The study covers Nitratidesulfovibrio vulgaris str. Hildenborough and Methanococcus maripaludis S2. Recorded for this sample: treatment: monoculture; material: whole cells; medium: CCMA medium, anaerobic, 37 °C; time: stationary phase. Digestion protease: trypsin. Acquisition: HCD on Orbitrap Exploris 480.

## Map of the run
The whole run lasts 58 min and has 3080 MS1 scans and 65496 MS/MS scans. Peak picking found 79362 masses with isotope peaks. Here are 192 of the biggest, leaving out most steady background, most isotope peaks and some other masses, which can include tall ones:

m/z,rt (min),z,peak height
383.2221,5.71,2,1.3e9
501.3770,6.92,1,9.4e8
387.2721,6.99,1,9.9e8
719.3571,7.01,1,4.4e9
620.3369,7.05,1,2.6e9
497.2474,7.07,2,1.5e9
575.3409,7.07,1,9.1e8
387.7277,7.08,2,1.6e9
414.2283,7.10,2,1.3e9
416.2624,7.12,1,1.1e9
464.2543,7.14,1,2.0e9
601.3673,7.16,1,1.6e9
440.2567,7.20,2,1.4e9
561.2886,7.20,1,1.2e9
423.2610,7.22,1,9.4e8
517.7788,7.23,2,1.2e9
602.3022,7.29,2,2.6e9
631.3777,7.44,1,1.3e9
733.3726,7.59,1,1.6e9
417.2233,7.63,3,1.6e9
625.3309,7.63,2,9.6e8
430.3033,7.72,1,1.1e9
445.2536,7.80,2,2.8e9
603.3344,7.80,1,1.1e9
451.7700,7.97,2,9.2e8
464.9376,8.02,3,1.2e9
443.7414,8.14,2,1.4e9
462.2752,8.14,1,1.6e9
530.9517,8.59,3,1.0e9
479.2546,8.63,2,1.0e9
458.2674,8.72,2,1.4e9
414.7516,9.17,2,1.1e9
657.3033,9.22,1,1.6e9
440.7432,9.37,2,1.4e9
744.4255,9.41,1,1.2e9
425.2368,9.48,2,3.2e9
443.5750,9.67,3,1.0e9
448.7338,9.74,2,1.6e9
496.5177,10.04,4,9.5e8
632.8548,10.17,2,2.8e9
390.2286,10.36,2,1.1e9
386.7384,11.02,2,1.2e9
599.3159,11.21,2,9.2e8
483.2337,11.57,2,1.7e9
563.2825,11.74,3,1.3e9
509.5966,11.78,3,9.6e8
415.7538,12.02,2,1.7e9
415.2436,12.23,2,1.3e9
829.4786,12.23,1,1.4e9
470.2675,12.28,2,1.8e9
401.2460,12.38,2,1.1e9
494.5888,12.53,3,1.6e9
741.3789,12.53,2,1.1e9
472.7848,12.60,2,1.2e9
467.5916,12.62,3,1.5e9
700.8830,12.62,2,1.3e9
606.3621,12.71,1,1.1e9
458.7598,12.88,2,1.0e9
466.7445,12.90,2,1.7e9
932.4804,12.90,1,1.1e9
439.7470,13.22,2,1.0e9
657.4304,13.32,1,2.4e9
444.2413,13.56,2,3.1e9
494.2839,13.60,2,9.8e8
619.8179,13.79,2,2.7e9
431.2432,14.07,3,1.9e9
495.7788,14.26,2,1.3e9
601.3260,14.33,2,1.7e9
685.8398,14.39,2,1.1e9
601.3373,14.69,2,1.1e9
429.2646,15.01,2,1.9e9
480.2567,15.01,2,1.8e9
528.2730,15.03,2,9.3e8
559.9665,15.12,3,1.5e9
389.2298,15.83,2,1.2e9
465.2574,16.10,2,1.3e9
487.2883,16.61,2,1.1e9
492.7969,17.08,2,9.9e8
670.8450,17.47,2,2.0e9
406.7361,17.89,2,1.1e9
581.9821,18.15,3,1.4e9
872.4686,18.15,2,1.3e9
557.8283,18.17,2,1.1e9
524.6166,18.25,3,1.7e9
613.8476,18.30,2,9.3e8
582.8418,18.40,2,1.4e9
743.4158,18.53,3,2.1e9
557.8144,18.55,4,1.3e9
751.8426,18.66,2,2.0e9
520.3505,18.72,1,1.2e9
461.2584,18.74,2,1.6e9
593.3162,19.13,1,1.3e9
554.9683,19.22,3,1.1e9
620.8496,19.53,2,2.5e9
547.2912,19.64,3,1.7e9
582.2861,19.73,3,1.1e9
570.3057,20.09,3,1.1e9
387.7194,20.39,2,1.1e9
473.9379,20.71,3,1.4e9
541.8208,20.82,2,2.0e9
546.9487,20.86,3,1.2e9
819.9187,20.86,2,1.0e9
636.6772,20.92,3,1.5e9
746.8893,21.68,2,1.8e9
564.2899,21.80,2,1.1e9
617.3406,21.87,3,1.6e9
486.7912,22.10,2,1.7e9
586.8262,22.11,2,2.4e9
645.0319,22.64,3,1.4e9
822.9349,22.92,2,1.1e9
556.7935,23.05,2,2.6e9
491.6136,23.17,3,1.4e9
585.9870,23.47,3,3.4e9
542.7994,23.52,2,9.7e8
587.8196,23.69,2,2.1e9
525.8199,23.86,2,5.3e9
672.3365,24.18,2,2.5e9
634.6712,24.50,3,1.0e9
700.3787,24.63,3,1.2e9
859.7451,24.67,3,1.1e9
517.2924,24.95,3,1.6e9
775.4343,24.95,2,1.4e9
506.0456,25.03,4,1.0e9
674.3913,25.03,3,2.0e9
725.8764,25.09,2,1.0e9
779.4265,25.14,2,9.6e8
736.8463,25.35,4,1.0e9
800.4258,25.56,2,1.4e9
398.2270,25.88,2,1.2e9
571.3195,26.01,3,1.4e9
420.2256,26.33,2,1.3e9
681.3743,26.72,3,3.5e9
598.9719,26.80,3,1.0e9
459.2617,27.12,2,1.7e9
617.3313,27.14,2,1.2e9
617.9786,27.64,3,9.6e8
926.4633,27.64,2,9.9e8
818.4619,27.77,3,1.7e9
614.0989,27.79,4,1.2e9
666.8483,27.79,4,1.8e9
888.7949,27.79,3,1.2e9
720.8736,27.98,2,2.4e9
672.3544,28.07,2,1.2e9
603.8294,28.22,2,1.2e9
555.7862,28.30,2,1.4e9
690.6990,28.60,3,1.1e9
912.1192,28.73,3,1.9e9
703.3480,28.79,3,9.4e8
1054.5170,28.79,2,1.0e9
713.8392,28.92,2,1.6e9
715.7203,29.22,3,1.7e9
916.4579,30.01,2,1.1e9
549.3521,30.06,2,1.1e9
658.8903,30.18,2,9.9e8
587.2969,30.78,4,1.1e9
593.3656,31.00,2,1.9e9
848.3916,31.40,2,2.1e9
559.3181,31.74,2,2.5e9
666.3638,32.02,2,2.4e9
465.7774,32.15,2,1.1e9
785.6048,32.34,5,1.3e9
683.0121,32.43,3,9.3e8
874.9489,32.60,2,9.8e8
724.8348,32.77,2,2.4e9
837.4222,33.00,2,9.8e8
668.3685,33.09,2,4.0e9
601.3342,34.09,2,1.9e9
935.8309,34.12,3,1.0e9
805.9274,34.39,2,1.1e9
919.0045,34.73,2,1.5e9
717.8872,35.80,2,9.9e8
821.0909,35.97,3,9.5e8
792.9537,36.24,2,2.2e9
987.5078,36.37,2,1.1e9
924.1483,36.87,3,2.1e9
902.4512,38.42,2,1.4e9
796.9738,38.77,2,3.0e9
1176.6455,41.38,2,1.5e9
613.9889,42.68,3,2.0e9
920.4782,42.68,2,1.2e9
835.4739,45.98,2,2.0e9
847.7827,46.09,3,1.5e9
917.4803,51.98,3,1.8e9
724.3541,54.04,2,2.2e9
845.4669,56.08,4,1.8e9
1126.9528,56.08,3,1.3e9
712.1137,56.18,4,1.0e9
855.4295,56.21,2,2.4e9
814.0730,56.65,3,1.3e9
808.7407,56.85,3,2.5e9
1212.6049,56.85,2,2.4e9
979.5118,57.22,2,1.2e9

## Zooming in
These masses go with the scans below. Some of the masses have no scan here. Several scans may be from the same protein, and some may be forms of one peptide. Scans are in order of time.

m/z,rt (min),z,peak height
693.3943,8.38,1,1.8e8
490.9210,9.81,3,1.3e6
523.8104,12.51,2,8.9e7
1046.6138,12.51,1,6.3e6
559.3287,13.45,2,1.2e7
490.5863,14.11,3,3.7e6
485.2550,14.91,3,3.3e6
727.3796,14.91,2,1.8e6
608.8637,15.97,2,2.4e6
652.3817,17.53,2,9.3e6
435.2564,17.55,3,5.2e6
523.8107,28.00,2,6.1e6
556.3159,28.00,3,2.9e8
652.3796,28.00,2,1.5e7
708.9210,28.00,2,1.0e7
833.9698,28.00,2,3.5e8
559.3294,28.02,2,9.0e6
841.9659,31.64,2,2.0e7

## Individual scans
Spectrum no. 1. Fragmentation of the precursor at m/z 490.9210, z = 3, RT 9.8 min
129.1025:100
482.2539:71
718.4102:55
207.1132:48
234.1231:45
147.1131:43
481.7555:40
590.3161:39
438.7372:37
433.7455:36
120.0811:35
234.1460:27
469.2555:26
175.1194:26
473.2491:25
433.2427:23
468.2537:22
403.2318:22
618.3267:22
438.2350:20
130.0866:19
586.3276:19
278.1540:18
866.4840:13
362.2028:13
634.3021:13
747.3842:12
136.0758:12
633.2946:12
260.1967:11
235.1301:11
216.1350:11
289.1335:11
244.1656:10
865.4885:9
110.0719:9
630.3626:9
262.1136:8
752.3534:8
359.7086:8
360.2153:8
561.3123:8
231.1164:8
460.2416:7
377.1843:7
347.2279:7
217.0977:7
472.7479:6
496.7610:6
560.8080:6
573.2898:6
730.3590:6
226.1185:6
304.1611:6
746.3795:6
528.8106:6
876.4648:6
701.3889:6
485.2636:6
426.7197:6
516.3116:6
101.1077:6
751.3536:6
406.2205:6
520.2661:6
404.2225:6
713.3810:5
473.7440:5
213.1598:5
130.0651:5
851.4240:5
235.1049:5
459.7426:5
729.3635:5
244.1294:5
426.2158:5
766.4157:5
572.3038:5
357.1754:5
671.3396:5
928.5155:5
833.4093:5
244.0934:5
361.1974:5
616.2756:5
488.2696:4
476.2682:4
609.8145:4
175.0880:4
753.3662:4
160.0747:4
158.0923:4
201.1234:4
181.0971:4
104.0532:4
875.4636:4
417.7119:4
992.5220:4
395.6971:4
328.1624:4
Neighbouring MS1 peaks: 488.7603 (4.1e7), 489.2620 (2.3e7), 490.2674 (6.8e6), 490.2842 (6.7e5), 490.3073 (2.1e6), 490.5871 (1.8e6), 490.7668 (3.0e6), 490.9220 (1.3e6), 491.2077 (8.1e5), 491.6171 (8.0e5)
Annotation: 175.1194 y_1 +R | 304.1611 y_2 +E | 403.2318 y_3 +V | 516.3116 y_4 +I | 630.3626 y_5 +N | 992.5220 y_8 +SKM(ox) | 496.7610 y_8^2+ | 560.8080 y_9^2+ +K | 618.3267 y_10^2+ +D | 235.1049 b_2 +SF | 158.0923 y_1-NH3 | 928.5155 y_8-CH4SO | 528.8106 y_9-CH4SO^2+ | 586.3276 y_10-CH4SO^2+ | 609.8145 y_10-NH3^2+ | 217.0977 b_2-H2O | 207.1132 a_2 | 469.2555 prec-CH4SO^3+ | 101.1077 imm(K) | 104.0532 imm(M) | 120.0811 imm(F) | 561.3123 y_9^2+ iso1
Best match: SFDKSKM(ox)NIVER at M+1, highly likely, 90%
From: Small ribosomal subunit protein uS7 (rps7, Q6LXI3)

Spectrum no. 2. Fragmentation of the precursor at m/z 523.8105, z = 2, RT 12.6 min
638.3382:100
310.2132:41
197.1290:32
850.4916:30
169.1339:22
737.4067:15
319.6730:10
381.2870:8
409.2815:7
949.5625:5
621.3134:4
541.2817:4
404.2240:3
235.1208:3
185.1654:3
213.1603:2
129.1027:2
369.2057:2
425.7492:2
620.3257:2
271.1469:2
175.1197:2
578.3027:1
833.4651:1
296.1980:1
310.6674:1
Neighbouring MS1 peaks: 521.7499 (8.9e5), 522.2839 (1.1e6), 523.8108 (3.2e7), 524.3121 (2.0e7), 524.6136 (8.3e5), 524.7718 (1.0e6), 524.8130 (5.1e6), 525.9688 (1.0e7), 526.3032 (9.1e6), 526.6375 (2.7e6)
Annotation: 175.1197 y_1 +R | 404.2240 y_4 +TAG | 541.2817 y_5 +H | 271.1469 y_5^2+ | 638.3382 y_6 +P | 319.6730 y_6^2+ | 737.4067 y_7 +V | 369.2057 y_7^2+ | 850.4916 y_8 +L | 425.7492 y_8^2+ | 949.5625 y_9 +V | 197.1290 b_2 +PV | 310.2132 b_3 +L | 409.2815 b_4 +V | 620.3257 y_6-H2O | 621.3134 y_6-NH3 | 310.6674 y_6-H2O^2+ | 833.4651 y_8-NH3 | 169.1339 a_2 | 381.2870 a_4 | 185.1654 VL-CO internal | 213.1603 VL internal | 235.1208 PH internal
Best match: PVLVPHTAGR, almost certain, 99%
From: Small ribosomal subunit protein uS7 (rps7, Q6LXI3)

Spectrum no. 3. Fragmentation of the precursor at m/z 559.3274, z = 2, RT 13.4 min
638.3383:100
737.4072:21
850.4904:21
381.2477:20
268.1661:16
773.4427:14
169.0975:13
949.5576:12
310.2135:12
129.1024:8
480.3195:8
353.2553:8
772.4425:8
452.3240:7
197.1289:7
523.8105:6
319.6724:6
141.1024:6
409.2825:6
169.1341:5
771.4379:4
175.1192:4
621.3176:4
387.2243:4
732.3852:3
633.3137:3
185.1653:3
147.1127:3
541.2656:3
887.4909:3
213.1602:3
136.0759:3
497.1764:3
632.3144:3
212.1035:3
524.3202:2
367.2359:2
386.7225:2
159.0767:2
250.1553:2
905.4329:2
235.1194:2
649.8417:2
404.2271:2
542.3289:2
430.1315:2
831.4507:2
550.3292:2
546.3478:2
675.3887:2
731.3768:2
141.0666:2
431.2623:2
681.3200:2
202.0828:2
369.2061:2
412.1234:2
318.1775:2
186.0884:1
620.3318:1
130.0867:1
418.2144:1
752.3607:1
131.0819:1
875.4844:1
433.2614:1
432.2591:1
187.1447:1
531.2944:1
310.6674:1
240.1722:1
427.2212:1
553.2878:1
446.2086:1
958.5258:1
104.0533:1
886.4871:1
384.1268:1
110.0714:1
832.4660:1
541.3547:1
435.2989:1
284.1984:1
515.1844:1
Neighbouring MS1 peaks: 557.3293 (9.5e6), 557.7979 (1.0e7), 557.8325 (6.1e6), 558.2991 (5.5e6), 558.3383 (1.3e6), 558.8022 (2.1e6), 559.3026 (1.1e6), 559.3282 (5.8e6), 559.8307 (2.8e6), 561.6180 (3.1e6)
Against scan 2, the neutral mass is about 71.03 Da heavier. Shared peaks include that scan's y_1, y_4, y_6, y_6^2+, y_7, y_7^2+, y_8 and y_9. Shifted by that mass: scan 2's b_2 to 268.1661 (b_3 here), b_3 to 381.2477 (b_4 here), b_4 to 480.3195 (b_5 here).
Annotation: 175.1192 y_1 +R | 404.2271 y_4 +TAG | 638.3383 y_6 +PH | 319.6724 y_6^2+ | 737.4072 y_7 +V | 369.2061 y_7^2+ | 850.4904 y_8 +L | 949.5576 y_9 +V | 523.8105 y_10^2+ +P | 169.0975 b_2 +AP | 268.1661 b_3 +V | 381.2477 b_4 +L | 480.3195 b_5 +V | 620.3318 y_6-H2O | 621.3176 y_6-NH3 | 310.6674 y_6-H2O^2+ | 250.1553 b_3-H2O | 141.1024 a_2 | 240.1722 a_3 | 353.2553 a_4 | 452.3240 a_5 | 169.1341 PV-CO internal | 185.1653 VL-CO internal | 197.1289 PV internal | 213.1602 VL internal | 235.1194 PH internal | 310.2135 PVL internal | 409.2825 PVLV internal | 110.0714 imm(H)
Best match: APVLVPHTAGR, almost certain, 99%
From: Small ribosomal subunit protein uS7 (rps7, Q6LXI3)

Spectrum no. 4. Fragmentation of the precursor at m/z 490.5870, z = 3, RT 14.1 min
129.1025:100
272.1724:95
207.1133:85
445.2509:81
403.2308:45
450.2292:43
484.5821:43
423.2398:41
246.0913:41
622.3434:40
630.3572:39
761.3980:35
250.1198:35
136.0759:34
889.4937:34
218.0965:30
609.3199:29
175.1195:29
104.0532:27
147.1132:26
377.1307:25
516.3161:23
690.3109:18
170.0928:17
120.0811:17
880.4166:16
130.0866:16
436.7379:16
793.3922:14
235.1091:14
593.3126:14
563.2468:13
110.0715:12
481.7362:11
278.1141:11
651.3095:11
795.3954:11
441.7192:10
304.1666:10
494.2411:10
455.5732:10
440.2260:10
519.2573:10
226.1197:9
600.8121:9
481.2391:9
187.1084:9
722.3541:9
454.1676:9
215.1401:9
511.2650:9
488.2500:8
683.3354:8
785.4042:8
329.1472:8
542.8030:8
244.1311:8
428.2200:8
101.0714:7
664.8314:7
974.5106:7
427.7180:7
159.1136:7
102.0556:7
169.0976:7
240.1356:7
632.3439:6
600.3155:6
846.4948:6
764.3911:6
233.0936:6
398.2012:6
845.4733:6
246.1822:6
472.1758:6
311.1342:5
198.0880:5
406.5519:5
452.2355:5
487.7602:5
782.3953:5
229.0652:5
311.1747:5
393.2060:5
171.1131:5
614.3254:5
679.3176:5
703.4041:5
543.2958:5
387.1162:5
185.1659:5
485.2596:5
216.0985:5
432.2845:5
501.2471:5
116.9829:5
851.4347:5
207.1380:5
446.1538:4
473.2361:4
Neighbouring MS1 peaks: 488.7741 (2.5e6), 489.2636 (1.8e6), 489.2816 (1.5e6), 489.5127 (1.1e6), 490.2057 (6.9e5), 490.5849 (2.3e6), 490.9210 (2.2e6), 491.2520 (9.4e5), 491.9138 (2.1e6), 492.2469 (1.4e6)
Annotation: 175.1195 y_1 +R | 304.1666 y_2 +E | 403.2308 y_3 +V | 516.3161 y_4 +I | 630.3572 y_5 +N | 235.1091 b_2 +SF | 974.5106 y_8-H2O | 487.7602 y_8-H2O^2+ | 488.2500 y_8-NH3^2+ | 609.3199 y_10-H2O^2+ | 207.1133 a_2 | 484.5821 prec-H2O^3+ | 102.0556 imm(E) | 104.0532 imm(M) | 120.0811 imm(F)
Best match: SFDKSKM(ox)NIVER, almost certain, 98%
From: Small ribosomal subunit protein uS7 (rps7, Q6LXI3)

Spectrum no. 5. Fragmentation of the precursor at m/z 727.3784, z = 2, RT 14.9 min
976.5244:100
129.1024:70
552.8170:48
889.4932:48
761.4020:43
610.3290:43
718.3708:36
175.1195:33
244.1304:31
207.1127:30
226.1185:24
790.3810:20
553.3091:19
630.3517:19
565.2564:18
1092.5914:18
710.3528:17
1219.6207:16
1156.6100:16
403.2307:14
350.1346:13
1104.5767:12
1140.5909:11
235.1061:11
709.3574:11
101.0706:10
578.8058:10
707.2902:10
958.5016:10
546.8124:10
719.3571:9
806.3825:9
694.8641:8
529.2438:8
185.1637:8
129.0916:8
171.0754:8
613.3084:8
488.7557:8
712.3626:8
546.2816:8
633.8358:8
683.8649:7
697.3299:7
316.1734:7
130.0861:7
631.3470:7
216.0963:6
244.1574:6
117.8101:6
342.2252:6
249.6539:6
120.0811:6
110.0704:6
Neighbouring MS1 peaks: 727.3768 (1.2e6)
Against scan 4, the neutral mass is about 16.00 Da lighter. Recurring here: scan 4's b_2, y_1, y_3 and y_5.
Annotation: 175.1195 y_1 +R | 403.2307 y_3 +VE | 630.3517 y_5 +NI | 761.4020 y_6 +M | 889.4932 y_7 +K | 976.5244 y_8 +S | 552.8170 y_9^2+ +K | 610.3290 y_10^2+ +D | 683.8649 y_11^2+ +F | 235.1061 b_2 +SF | 350.1346 b_3 +D | 565.2564 b_5 +KS | 958.5016 y_8-H2O | 806.3825 b_7-H2O | 207.1127 a_2 | 718.3708 prec-H2O^2+ | 244.1304 DK internal | 120.0811 imm(F)
Best match: SFDKSKMNIVER, almost certain, 99%
From: Small ribosomal subunit protein uS7 (rps7, Q6LXI3)

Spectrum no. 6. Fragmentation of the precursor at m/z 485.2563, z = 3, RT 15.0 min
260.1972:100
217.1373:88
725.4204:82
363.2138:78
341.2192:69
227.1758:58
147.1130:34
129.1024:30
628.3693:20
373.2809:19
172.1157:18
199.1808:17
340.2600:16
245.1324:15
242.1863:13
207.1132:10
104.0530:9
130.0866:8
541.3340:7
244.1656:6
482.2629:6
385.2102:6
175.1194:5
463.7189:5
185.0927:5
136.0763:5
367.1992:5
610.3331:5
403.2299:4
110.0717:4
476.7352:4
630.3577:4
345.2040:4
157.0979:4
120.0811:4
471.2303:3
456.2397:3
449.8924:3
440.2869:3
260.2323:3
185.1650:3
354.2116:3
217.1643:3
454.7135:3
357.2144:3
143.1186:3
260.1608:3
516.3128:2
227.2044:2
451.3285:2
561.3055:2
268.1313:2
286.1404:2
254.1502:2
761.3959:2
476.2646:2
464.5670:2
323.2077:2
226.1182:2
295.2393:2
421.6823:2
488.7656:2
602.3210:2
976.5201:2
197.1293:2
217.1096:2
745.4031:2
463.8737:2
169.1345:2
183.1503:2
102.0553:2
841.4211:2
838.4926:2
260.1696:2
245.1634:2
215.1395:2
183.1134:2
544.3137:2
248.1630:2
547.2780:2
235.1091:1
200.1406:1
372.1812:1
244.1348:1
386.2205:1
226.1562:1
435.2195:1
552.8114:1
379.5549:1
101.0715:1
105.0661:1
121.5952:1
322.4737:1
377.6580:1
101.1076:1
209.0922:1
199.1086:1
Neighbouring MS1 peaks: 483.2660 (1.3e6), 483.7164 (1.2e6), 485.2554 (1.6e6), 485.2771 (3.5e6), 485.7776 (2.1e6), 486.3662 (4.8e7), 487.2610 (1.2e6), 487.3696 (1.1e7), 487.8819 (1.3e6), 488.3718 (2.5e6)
The same neutral mass as scan 5, in a different charge state and at about the same time. The peaks in common include that scan's b_2, y_1, y_3, y_5, y_6, y_8, y_9^2+ and y_10^2+.
Annotation: 175.1194 y_1 +R | 403.2299 y_3 +VE | 516.3128 y_4 +I | 630.3577 y_5 +N | 761.3959 y_6 +M | 976.5201 y_8 +SK | 488.7656 y_8^2+ | 552.8114 y_9^2+ +K | 610.3331 y_10^2+ +D | 456.2397 y_11^3+ +F | 235.1091 b_2 +SF | 207.1132 a_2 | 101.1076 imm(K) | 102.0553 imm(E) | 104.0530 imm(M) | 120.0811 imm(F)
Best match: SFDKSKMNIVER, highly likely, 90%
From: Small ribosomal subunit protein uS7 (rps7, Q6LXI3)
Another precursor seems to contribute: MIPSTVPPK/2 at m/z 485.28, with 147.1130 y_1 | 244.1656 y_2 | 245.1324 b_2 | 341.2192 y_3 | 440.2869 y_4 | 541.3340 y_5 | 628.3693 y_6 | 725.4204 y_7

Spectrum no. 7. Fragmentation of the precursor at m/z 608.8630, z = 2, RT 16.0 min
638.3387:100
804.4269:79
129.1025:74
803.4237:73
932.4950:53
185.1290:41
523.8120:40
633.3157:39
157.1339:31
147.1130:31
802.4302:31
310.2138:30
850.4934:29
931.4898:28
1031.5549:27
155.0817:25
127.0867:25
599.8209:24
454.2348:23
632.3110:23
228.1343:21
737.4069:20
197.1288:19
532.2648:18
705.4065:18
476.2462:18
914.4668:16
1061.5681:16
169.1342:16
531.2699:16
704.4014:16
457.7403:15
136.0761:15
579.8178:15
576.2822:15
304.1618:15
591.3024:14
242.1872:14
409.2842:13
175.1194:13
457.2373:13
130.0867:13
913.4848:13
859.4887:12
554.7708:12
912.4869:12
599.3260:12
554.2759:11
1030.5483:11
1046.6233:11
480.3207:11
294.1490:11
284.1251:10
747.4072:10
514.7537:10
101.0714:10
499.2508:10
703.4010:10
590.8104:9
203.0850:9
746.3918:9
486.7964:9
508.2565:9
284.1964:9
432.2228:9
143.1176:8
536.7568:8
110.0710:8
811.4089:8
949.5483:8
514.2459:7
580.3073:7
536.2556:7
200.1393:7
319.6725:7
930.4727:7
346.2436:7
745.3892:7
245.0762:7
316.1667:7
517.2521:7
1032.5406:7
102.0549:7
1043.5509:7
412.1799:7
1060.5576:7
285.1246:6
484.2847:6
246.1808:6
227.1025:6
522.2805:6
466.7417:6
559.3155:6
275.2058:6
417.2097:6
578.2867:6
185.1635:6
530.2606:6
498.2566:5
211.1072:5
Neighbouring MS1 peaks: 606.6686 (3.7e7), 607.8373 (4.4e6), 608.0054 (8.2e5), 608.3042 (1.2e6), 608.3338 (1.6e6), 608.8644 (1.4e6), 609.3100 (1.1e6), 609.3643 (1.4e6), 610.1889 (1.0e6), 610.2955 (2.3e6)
Compared with scan 3, this peptide measures about 99.07 Da heavier. Recurring here: that scan's y_1, y_6, y_6^2+, y_7, y_8 and y_10^2+. Moved by the same mass: that scan's b_4 to 480.3207 (b_5 here).
Annotation: 175.1194 y_1 +R | 638.3387 y_6 | 319.6725 y_6^2+ | 737.4069 y_7 +V | 850.4934 y_8 +L | 1046.6233 y_10 +PV | 523.8120 y_10^2+ | 480.3207 b_5 | 484.2847 b_10-H2O^2+ | 143.1176 a_2 | 110.0710 imm(H)
Best match: VAPVLVPHTAGR, almost certain, 99%
From: Small ribosomal subunit protein uS7 (rps7, Q6LXI3)

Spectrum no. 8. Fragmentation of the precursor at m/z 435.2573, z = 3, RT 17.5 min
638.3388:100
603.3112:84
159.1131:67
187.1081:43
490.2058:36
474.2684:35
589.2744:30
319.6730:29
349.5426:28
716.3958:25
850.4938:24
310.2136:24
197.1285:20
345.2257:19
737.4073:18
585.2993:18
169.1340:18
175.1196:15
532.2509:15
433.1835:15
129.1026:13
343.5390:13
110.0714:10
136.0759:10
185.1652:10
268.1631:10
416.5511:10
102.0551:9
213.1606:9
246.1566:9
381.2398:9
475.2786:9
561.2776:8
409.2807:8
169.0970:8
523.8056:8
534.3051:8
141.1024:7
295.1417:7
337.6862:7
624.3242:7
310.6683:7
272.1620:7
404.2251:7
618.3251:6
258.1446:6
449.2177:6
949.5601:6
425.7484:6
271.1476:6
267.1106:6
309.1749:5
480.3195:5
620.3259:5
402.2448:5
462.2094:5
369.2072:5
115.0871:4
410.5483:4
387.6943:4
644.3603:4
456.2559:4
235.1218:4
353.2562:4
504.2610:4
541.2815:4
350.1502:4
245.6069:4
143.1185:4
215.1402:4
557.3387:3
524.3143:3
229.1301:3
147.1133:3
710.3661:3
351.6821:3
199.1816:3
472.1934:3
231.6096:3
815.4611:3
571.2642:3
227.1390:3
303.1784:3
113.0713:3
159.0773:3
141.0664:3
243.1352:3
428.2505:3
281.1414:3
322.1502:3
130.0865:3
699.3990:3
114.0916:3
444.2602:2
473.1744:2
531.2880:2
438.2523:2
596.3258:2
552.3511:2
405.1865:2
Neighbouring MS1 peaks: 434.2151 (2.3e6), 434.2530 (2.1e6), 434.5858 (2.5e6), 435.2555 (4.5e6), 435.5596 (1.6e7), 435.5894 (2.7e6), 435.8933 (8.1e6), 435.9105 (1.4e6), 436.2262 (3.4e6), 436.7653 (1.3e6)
Compared with scan 7, this peptide measures about 87.04 Da heavier. Recurring here: that scan's y_1, y_6, y_6^2+, y_7, y_8 and y_10^2+.
Annotation: 175.1196 y_1 +R | 303.1784 y_3 +AG | 404.2251 y_4 +T | 541.2815 y_5 +H | 271.1476 y_5^2+ | 638.3388 y_6 +P | 319.6730 y_6^2+ | 737.4073 y_7 +V | 369.2072 y_7^2+ | 850.4938 y_8 +L | 425.7484 y_8^2+ | 949.5601 y_9 +V | 475.2786 y_9^2+ | 523.8056 y_10^2+ +P | 349.5426 y_10^3+ | 187.1081 b_2 +SV | 258.1446 b_3 +A | 620.3259 y_6-H2O | 310.6683 y_6-H2O^2+ | 169.0970 b_2-H2O | 159.1131 a_2 | 310.2136 PVL internal | 409.2807 PVLV internal | 110.0714 imm(H)
Best match: SVAPVLVPHTAGR, almost certain, 98%
From: Small ribosomal subunit protein uS7 (rps7, Q6LXI3)

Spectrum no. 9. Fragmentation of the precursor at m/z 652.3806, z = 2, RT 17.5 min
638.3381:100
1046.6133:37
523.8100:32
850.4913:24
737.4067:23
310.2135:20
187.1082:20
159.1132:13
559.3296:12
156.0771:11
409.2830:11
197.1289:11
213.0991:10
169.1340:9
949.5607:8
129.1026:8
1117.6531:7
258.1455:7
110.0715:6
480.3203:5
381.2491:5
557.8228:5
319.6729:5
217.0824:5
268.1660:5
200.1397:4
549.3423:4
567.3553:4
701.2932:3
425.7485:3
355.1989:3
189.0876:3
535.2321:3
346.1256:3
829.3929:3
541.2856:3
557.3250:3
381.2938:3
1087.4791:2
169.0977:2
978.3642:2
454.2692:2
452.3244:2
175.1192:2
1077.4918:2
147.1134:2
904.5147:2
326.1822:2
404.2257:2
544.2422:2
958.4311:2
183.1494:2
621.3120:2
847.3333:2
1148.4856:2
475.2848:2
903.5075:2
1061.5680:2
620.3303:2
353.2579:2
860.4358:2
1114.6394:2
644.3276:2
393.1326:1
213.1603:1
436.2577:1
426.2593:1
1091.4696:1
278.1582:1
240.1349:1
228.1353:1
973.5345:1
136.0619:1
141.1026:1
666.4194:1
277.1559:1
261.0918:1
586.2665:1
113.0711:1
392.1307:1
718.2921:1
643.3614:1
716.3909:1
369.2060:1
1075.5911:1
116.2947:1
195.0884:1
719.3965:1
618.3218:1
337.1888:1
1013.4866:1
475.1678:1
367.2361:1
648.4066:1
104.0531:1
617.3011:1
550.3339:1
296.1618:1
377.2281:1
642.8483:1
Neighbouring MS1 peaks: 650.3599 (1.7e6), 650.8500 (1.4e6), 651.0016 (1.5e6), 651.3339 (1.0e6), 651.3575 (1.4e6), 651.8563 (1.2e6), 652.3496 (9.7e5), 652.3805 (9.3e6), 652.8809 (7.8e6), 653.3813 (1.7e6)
Same neutral mass as scan 8, in a different charge state and at about the same time. Recurring here: that scan's y_6^2+, y_7, y_7^2+, y_8, y_8^2+, y_9, y_9^2+ and y_10^2+.
Annotation: 175.1192 y_1 +R | 404.2257 y_4 +TAG | 541.2856 y_5 +H | 638.3381 y_6 +P | 319.6729 y_6^2+ | 737.4067 y_7 +V | 369.2060 y_7^2+ | 850.4913 y_8 +L | 425.7485 y_8^2+ | 949.5607 y_9 +V | 475.2848 y_9^2+ | 1046.6133 y_10 +P | 523.8100 y_10^2+ | 1117.6531 y_11 +A | 559.3296 y_11^2+ | 187.1082 b_2 +SV | 258.1455 b_3 +A | 355.1989 b_4 +P | 454.2692 b_5 +V | 567.3553 b_6 +L | 666.4194 b_7 +V | 620.3303 y_6-H2O | 621.3120 y_6-NH3 | 719.3965 y_7-H2O | 169.0977 b_2-H2O | 240.1349 b_3-H2O | 337.1888 b_4-H2O | 436.2577 b_5-H2O | 549.3423 b_6-H2O | 648.4066 b_7-H2O | 159.1132 a_2 | 169.1340 PV-CO internal | 197.1289 PV internal | 213.1603 VL internal | 268.1660 VAP internal | 310.2135 PVL internal | 367.2361 VAPV internal | 381.2491 APVL internal | 409.2830 PVLV internal | 110.0715 imm(H)
Best match: SVAPVLVPHTAGR, almost certain, 99%
From: Small ribosomal subunit protein uS7 (rps7, Q6LXI3)

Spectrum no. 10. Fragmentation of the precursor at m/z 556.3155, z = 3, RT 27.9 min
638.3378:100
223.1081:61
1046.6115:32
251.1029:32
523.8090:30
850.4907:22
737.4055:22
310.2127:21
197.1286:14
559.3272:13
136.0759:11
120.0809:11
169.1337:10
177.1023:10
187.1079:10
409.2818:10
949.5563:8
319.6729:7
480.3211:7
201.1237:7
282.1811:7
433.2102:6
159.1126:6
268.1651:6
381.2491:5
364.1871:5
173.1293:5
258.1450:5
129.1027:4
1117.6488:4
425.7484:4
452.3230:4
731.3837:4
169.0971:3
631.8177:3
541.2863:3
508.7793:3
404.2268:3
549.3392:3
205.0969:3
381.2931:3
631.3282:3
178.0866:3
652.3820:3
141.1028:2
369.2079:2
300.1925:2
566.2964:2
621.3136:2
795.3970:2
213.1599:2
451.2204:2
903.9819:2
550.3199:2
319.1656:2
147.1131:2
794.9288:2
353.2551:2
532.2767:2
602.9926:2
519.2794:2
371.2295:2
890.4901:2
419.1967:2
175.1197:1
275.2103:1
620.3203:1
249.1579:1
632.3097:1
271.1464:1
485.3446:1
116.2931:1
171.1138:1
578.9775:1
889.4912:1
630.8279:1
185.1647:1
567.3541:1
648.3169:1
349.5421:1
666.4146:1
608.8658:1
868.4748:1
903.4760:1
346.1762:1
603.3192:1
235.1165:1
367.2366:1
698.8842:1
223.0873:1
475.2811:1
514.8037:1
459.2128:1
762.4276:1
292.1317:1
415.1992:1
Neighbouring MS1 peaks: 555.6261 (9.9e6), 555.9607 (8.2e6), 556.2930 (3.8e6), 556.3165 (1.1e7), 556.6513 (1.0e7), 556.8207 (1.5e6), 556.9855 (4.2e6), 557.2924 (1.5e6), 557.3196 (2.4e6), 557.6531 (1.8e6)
Compared with scan 8, this peptide measures about 363.17 Da heavier. The peaks in common include that scan's y_6^2+, y_7, y_7^2+, y_8, y_8^2+, y_9, y_9^2+ and y_10^2+.
Annotation: 175.1197 y_1 +R | 404.2268 y_4 +TAG | 541.2863 y_5 +H | 271.1464 y_5^2+ | 638.3378 y_6 +P | 319.6729 y_6^2+ | 737.4055 y_7 +V | 369.2079 y_7^2+ | 850.4907 y_8 +L | 425.7484 y_8^2+ | 949.5563 y_9 +V | 475.2811 y_9^2+ | 1046.6115 y_10 +P | 523.8090 y_10^2+ | 1117.6488 y_11 +A | 559.3272 y_11^2+ | 608.8658 y_12^2+ +V | 652.3820 y_13^2+ +S | 251.1029 b_2 +SY | 364.1871 b_3 +I | 451.2204 b_4 +S | 620.3203 y_6-H2O | 514.8037 y_10-H2O^2+ | 346.1762 b_3-H2O | 433.2102 b_4-H2O | 532.2767 b_5-H2O | 603.3192 b_6-H2O | 223.1081 a_2 | 141.1028 AP-CO internal | 159.1126 SV-CO internal | 169.0971 AP internal | 169.1337 PV-CO internal | 171.1138 VA internal | 173.1293 IS-CO internal | 185.1647 VL-CO internal | 187.1079 SV internal | 197.1286 PV internal | 201.1237 IS internal | 213.1599 VL internal | 258.1450 SVA internal | 268.1651 VAP internal | 282.1811 ISV-H2O internal | 300.1925 ISV internal | 310.2127 PVL internal | 367.2366 VAPV internal | 371.2295 ISVA internal | 381.2491 APVL internal | 409.2818 PVLV internal | 136.0759 imm(Y)
Best match: SYISVAPVLVPHTAGR, almost certain, 99%
From: Small ribosomal subunit protein uS7 (rps7, Q6LXI3)

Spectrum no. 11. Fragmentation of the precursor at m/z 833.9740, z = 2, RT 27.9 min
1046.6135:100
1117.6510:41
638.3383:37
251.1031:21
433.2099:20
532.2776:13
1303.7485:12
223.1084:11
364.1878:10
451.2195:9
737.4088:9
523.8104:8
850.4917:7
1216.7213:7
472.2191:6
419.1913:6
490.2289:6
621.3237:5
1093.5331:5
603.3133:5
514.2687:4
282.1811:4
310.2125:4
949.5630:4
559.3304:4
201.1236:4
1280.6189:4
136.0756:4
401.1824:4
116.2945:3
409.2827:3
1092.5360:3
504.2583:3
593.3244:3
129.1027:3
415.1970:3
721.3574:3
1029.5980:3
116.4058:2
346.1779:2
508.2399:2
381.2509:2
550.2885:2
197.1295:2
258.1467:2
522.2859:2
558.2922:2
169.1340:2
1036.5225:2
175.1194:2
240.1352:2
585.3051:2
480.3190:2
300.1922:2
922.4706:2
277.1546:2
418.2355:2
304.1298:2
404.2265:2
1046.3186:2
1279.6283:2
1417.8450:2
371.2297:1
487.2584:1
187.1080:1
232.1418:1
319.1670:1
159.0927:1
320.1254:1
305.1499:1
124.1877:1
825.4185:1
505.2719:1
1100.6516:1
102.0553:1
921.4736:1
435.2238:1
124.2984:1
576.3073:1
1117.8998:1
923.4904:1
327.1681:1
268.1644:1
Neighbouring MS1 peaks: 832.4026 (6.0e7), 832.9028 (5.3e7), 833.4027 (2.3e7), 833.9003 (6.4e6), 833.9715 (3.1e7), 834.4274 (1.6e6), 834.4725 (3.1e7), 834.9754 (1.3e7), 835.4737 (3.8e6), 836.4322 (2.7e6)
Same neutral mass as scan 10, in a different charge state and at about the same time. Recurring here: scan 10's y_6, y_7, y_8, y_9, y_10, y_10^2+, y_11 and y_11^2+.
Annotation: 175.1194 y_1 +R | 232.1418 y_2 +G | 404.2265 y_4 +TA | 638.3383 y_6 +PH | 737.4088 y_7 +V | 850.4917 y_8 +L | 949.5630 y_9 +V | 1046.6135 y_10 +P | 523.8104 y_10^2+ | 1117.6510 y_11 +A | 559.3304 y_11^2+ | 1216.7213 y_12 +V | 1303.7485 y_13 +S | 251.1031 b_2 +SY | 364.1878 b_3 +I | 451.2195 b_4 +S | 550.2885 b_5 +V | 621.3237 b_6 +A | 1029.5980 b_10 | 346.1779 b_3-H2O | 433.2099 b_4-H2O | 532.2776 b_5-H2O | 603.3133 b_6-H2O | 223.1084 a_2 | 169.1340 PV-CO internal | 187.1080 SV internal | 197.1295 PV internal | 201.1236 IS internal | 240.1352 SVA-H2O internal | 258.1467 SVA internal | 268.1644 VAP internal | 277.1546 YI internal | 282.1811 ISV-H2O internal | 300.1922 ISV internal | 310.2125 PVL internal | 371.2297 ISVA internal | 381.2509 APVL internal | 409.2827 PVLV internal | 136.0756 imm(Y)
Best match: SYISVAPVLVPHTAGR, almost certain, 99%
From: Small ribosomal subunit protein uS7 (rps7, Q6LXI3)

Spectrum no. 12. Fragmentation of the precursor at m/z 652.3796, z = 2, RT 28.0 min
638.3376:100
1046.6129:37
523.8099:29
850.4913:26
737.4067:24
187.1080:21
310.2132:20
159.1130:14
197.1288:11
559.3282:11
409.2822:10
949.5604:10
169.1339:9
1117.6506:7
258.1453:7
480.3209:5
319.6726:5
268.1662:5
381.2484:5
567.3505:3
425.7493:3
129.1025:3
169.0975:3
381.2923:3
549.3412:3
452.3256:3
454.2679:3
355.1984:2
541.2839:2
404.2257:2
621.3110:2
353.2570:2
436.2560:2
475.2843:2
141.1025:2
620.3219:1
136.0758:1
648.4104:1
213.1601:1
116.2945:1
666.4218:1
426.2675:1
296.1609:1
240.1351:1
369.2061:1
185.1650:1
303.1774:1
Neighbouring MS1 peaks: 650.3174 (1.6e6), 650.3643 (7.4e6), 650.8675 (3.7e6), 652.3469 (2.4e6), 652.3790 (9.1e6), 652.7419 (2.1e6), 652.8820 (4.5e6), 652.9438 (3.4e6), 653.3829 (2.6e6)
The same precursor as scan 9, but 10 min later. The peaks in common include scan 9's y_8, y_8^2+, y_9, y_9^2+, y_10, y_10^2+, y_11 and y_11^2+.
Annotation: 303.1774 y_3 +AGR | 404.2257 y_4 +T | 541.2839 y_5 +H | 638.3376 y_6 +P | 319.6726 y_6^2+ | 737.4067 y_7 +V | 369.2061 y_7^2+ | 850.4913 y_8 +L | 425.7493 y_8^2+ | 949.5604 y_9 +V | 475.2843 y_9^2+ | 1046.6129 y_10 +P | 523.8099 y_10^2+ | 1117.6506 y_11 +A | 559.3282 y_11^2+ | 187.1080 b_2 +SV | 258.1453 b_3 +A | 355.1984 b_4 +P | 454.2679 b_5 +V | 567.3505 b_6 +L | 666.4218 b_7 +V | 620.3219 y_6-H2O | 621.3110 y_6-NH3 | 169.0975 b_2-H2O | 240.1351 b_3-H2O | 436.2560 b_5-H2O | 549.3412 b_6-H2O | 648.4104 b_7-H2O | 159.1130 a_2 | 169.1339 PV-CO internal | 185.1650 VL-CO internal | 197.1288 PV internal | 213.1601 VL internal | 268.1662 VAP internal | 310.2132 PVL internal | 381.2484 APVL internal | 409.2822 PVLV internal
Best match: SVAPVLVPHTAGR, almost certain, 99%
From: Small ribosomal subunit protein uS7 (rps7, Q6LXI3)

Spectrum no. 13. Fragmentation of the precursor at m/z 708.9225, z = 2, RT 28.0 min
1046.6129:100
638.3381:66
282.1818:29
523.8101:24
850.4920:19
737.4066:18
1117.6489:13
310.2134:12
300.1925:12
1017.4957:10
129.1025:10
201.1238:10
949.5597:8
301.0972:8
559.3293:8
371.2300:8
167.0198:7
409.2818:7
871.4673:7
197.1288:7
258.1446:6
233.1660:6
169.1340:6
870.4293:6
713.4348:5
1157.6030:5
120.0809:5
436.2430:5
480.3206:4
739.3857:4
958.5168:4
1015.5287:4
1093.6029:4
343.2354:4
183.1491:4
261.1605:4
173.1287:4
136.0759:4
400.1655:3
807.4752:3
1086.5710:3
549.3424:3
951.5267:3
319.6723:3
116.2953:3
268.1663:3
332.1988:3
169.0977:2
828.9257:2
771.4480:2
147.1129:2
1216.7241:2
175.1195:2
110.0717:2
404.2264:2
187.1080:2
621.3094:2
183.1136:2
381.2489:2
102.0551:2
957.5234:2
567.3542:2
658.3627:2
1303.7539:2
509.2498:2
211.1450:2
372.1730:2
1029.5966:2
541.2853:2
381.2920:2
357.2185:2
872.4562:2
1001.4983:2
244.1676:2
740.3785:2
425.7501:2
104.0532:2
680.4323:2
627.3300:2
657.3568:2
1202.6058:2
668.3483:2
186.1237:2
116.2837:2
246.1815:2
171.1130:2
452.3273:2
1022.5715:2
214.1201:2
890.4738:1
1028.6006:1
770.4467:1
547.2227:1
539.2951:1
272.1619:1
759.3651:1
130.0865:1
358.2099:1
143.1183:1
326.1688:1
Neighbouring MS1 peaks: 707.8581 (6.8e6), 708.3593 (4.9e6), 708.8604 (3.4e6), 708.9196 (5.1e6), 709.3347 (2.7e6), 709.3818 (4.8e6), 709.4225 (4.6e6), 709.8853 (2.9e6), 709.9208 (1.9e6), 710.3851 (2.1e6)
Compared with scan 8, the neutral mass is about 113.08 Da heavier. Shared peaks include scan 8's y_4, y_5, y_6, y_7, y_8, y_8^2+, y_9 and y_10^2+. Shifted by that mass: scan 8's b_2 to 300.1925 (b_3 here), b_3 to 371.2300 (b_4 here).
Annotation: 175.1195 y_1 +R | 404.2264 y_4 +TAG | 541.2853 y_5 +H | 638.3381 y_6 +P | 737.4066 y_7 +V | 850.4920 y_8 +L | 425.7501 y_8^2+ | 949.5597 y_9 +V | 1046.6129 y_10 +P | 523.8101 y_10^2+ | 1117.6489 y_11 +A | 559.3293 y_11^2+ | 1216.7241 y_12 +V | 1303.7539 y_13 +S | 201.1238 b_2 +IS | 300.1925 b_3 +V | 371.2300 b_4 +A | 567.3542 b_6 +PV | 680.4323 b_7 +L | 621.3094 y_6-NH3 | 1028.6006 y_10-H2O | 183.1136 b_2-H2O | 282.1818 b_3-H2O | 549.3424 b_6-H2O | 173.1287 a_2 | 343.2354 a_4 | 143.1183 VA-CO internal | 169.0977 AP internal | 169.1340 PV-CO internal | 171.1130 VA internal | 187.1080 SV internal | 197.1288 PV internal | 258.1446 SVA internal | 268.1663 VAP internal | 310.2134 PVL internal | 381.2489 APVL internal | 409.2818 PVLV internal | 110.0717 imm(H)
Best match: ISVAPVLVPHTAGR, almost certain, 99%
From: Small ribosomal subunit protein uS7 (rps7, Q6LXI3)

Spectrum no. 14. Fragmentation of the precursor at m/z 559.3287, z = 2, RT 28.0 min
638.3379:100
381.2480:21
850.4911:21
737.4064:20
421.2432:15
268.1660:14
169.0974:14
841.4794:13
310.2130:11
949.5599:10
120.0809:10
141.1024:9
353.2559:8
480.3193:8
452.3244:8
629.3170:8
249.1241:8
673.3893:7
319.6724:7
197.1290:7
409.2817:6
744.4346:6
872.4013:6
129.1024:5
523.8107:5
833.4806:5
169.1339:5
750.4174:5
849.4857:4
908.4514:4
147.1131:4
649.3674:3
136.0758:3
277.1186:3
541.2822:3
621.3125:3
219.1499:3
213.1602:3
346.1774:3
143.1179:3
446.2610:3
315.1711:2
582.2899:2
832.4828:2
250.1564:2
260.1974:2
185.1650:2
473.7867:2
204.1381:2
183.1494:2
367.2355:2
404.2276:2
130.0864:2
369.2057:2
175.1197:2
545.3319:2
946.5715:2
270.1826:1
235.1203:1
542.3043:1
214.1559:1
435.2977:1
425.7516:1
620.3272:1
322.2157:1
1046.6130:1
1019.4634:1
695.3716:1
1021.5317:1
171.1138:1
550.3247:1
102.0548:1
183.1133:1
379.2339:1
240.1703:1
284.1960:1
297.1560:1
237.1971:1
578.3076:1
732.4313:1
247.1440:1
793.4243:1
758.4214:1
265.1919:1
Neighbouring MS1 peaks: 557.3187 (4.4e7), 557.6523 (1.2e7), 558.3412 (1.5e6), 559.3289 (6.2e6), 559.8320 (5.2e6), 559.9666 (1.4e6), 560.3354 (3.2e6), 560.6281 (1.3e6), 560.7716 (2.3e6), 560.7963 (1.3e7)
The same precursor as scan 3, but 15 min later. The peaks in common include that scan's y_4, y_6, y_6^2+, y_7, y_7^2+, y_8, y_9 and y_10^2+.
Annotation: 175.1197 y_1 +R | 404.2276 y_4 +TAG | 541.2822 y_5 +H | 638.3379 y_6 +P | 319.6724 y_6^2+ | 737.4064 y_7 +V | 369.2057 y_7^2+ | 850.4911 y_8 +L | 425.7516 y_8^2+ | 949.5599 y_9 +V | 1046.6130 y_10 +P | 523.8107 y_10^2+ | 169.0974 b_2 +AP | 268.1660 b_3 +V | 381.2480 b_4 +L | 480.3193 b_5 +V | 620.3272 y_6-H2O | 621.3125 y_6-NH3 | 832.4828 y_8-H2O | 250.1564 b_3-H2O | 141.1024 a_2 | 240.1703 a_3 | 353.2559 a_4 | 452.3244 a_5 | 550.3247 prec-H2O^2+ | 169.1339 PV-CO internal | 185.1650 VL-CO internal | 197.1290 PV internal | 213.1602 VL internal | 235.1203 PH internal | 310.2130 PVL internal | 409.2817 PVLV internal
Best match: APVLVPHTAGR, almost certain, 99%
From: Small ribosomal subunit protein uS7 (rps7, Q6LXI3)

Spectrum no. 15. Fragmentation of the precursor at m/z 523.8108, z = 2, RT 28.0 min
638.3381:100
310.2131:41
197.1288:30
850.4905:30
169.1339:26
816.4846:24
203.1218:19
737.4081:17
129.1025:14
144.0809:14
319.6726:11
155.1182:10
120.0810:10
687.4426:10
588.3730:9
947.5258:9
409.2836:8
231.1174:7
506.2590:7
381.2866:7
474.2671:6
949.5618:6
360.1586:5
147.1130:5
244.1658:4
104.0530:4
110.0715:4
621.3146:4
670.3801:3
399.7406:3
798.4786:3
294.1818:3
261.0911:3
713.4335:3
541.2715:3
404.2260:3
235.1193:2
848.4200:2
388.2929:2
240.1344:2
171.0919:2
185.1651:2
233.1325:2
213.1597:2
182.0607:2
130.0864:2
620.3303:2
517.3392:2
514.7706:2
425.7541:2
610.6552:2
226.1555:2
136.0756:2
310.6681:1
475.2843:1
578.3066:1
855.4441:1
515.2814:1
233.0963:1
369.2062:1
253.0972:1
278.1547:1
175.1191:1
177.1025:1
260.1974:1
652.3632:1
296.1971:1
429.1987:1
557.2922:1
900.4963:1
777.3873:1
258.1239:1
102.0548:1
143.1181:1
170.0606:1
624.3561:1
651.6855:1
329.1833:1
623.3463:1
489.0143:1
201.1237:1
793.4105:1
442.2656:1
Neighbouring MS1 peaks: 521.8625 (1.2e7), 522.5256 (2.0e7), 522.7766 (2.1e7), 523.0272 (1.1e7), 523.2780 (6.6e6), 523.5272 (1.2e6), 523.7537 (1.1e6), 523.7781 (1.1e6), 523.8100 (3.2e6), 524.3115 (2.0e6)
The same precursor as scan 2, but 15 min later. Shared peaks include that scan's y_4, y_6, y_6^2+, y_7, y_7^2+, y_8, y_8^2+ and y_9.
Annotation: 175.1191 y_1 +R | 404.2260 y_4 +TAG | 638.3381 y_6 +PH | 319.6726 y_6^2+ | 737.4081 y_7 +V | 369.2062 y_7^2+ | 850.4905 y_8 +L | 425.7541 y_8^2+ | 949.5618 y_9 +V | 475.2843 y_9^2+ | 197.1288 b_2 +PV | 310.2131 b_3 +L | 409.2836 b_4 +V | 620.3303 y_6-H2O | 621.3146 y_6-NH3 | 310.6681 y_6-H2O^2+ | 169.1339 a_2 | 381.2866 a_4 | 185.1651 VL-CO internal | 213.1597 VL internal | 235.1193 PH internal | 110.0715 imm(H)
Best match: PVLVPHTAGR, almost certain, 99%
From: Small ribosomal subunit protein uS7 (rps7, Q6LXI3)

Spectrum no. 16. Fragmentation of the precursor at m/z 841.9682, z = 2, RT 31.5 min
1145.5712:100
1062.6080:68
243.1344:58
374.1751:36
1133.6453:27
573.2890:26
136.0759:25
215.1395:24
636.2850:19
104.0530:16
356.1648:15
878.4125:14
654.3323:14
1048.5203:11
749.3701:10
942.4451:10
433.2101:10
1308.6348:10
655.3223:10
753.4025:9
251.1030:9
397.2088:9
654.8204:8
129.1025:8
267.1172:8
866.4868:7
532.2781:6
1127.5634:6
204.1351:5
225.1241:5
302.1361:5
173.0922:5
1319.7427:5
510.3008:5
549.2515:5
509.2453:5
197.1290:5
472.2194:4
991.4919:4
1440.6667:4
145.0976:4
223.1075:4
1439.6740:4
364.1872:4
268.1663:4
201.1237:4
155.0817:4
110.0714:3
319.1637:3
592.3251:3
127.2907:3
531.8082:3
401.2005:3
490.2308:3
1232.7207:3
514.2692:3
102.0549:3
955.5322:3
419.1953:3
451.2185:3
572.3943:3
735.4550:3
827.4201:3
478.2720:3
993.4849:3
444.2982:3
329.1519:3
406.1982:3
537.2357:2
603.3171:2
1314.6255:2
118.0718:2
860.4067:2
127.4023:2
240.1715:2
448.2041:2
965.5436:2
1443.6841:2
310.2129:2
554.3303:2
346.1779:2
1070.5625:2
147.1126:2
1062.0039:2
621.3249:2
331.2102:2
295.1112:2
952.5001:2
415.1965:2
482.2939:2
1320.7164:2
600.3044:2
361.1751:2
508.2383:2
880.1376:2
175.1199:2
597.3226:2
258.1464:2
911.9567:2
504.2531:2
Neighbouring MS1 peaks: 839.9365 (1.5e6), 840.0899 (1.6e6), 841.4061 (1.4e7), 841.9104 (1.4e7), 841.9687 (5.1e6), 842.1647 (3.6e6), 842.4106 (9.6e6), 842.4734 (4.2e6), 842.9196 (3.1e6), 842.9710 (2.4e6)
Against scan 11, the neutral mass is about 15.99 Da heavier. Recurring here: that scan's b_2, b_3, b_4, b_6 and y_1. Moved by the same mass, divided by the ion's charge: scan 11's y_6 to 654.3323, y_7 to 753.4025, y_8 to 866.4868, y_10 to 1062.6080, y_10^2+ to 531.8082.
Annotation: 175.1199 y_1 +R | 654.3323 y_6 | 753.4025 y_7 +V | 866.4868 y_8 +L | 1062.6080 y_10 +PV | 531.8082 y_10^2+ | 1133.6453 y_11 +A | 1232.7207 y_12 +V | 1319.7427 y_13 +S | 251.1030 b_2 +SY | 364.1872 b_3 +I | 451.2185 b_4 +S | 621.3249 b_6 +VA | 346.1779 b_3-H2O | 433.2101 b_4-H2O | 532.2781 b_5-H2O | 603.3171 b_6-H2O | 223.1075 a_2 | 258.1464 SVA internal | 268.1663 VAP internal | 310.2129 PVL internal | 110.0714 imm(H) | 136.0759 imm(Y)
Best match: SYISVAPVLVPH(ox)TAGR, about even, 60%; or SYISVAPVLVP(ox)HTAGR, less likely, 15%
The site of the modification is ambiguous.
From: Small ribosomal subunit protein uS7 (rps7, Q6LXI3), if the peptide is right

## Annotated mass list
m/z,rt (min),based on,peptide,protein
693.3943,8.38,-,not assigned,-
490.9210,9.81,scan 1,SFDKSKM(ox)NIVER at M+1,rps7
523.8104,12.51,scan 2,PVLVPHTAGR,rps7
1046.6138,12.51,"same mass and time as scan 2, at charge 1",PVLVPHTAGR,rps7
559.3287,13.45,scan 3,APVLVPHTAGR,rps7
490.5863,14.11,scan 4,SFDKSKM(ox)NIVER,rps7
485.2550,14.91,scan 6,SFDKSKMNIVER,rps7
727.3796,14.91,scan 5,SFDKSKMNIVER,rps7
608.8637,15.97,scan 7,VAPVLVPHTAGR,rps7
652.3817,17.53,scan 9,SVAPVLVPHTAGR,rps7
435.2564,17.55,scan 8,SVAPVLVPHTAGR,rps7
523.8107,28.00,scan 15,PVLVPHTAGR,rps7
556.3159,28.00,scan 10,SYISVAPVLVPHTAGR,rps7
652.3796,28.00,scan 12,SVAPVLVPHTAGR,rps7
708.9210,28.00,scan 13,ISVAPVLVPHTAGR,rps7
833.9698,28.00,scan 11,SYISVAPVLVPHTAGR,rps7
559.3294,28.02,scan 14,APVLVPHTAGR,rps7
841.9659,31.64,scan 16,SYISVAPVLVPH(ox)TAGR (uncertain),"rps7, if the peptide is right"

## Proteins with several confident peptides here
- Scans 1, 2, 3, 4, 5, 6, 7, 8, 9, 10, 11, 12, 13, 14 and 15: 7 peptides of Small ribosomal subunit protein uS7 (rps7, Q6LXI3). These scans cover residues 23-38 and 43-54 of its 188 residues. Scan 16 may belong here too.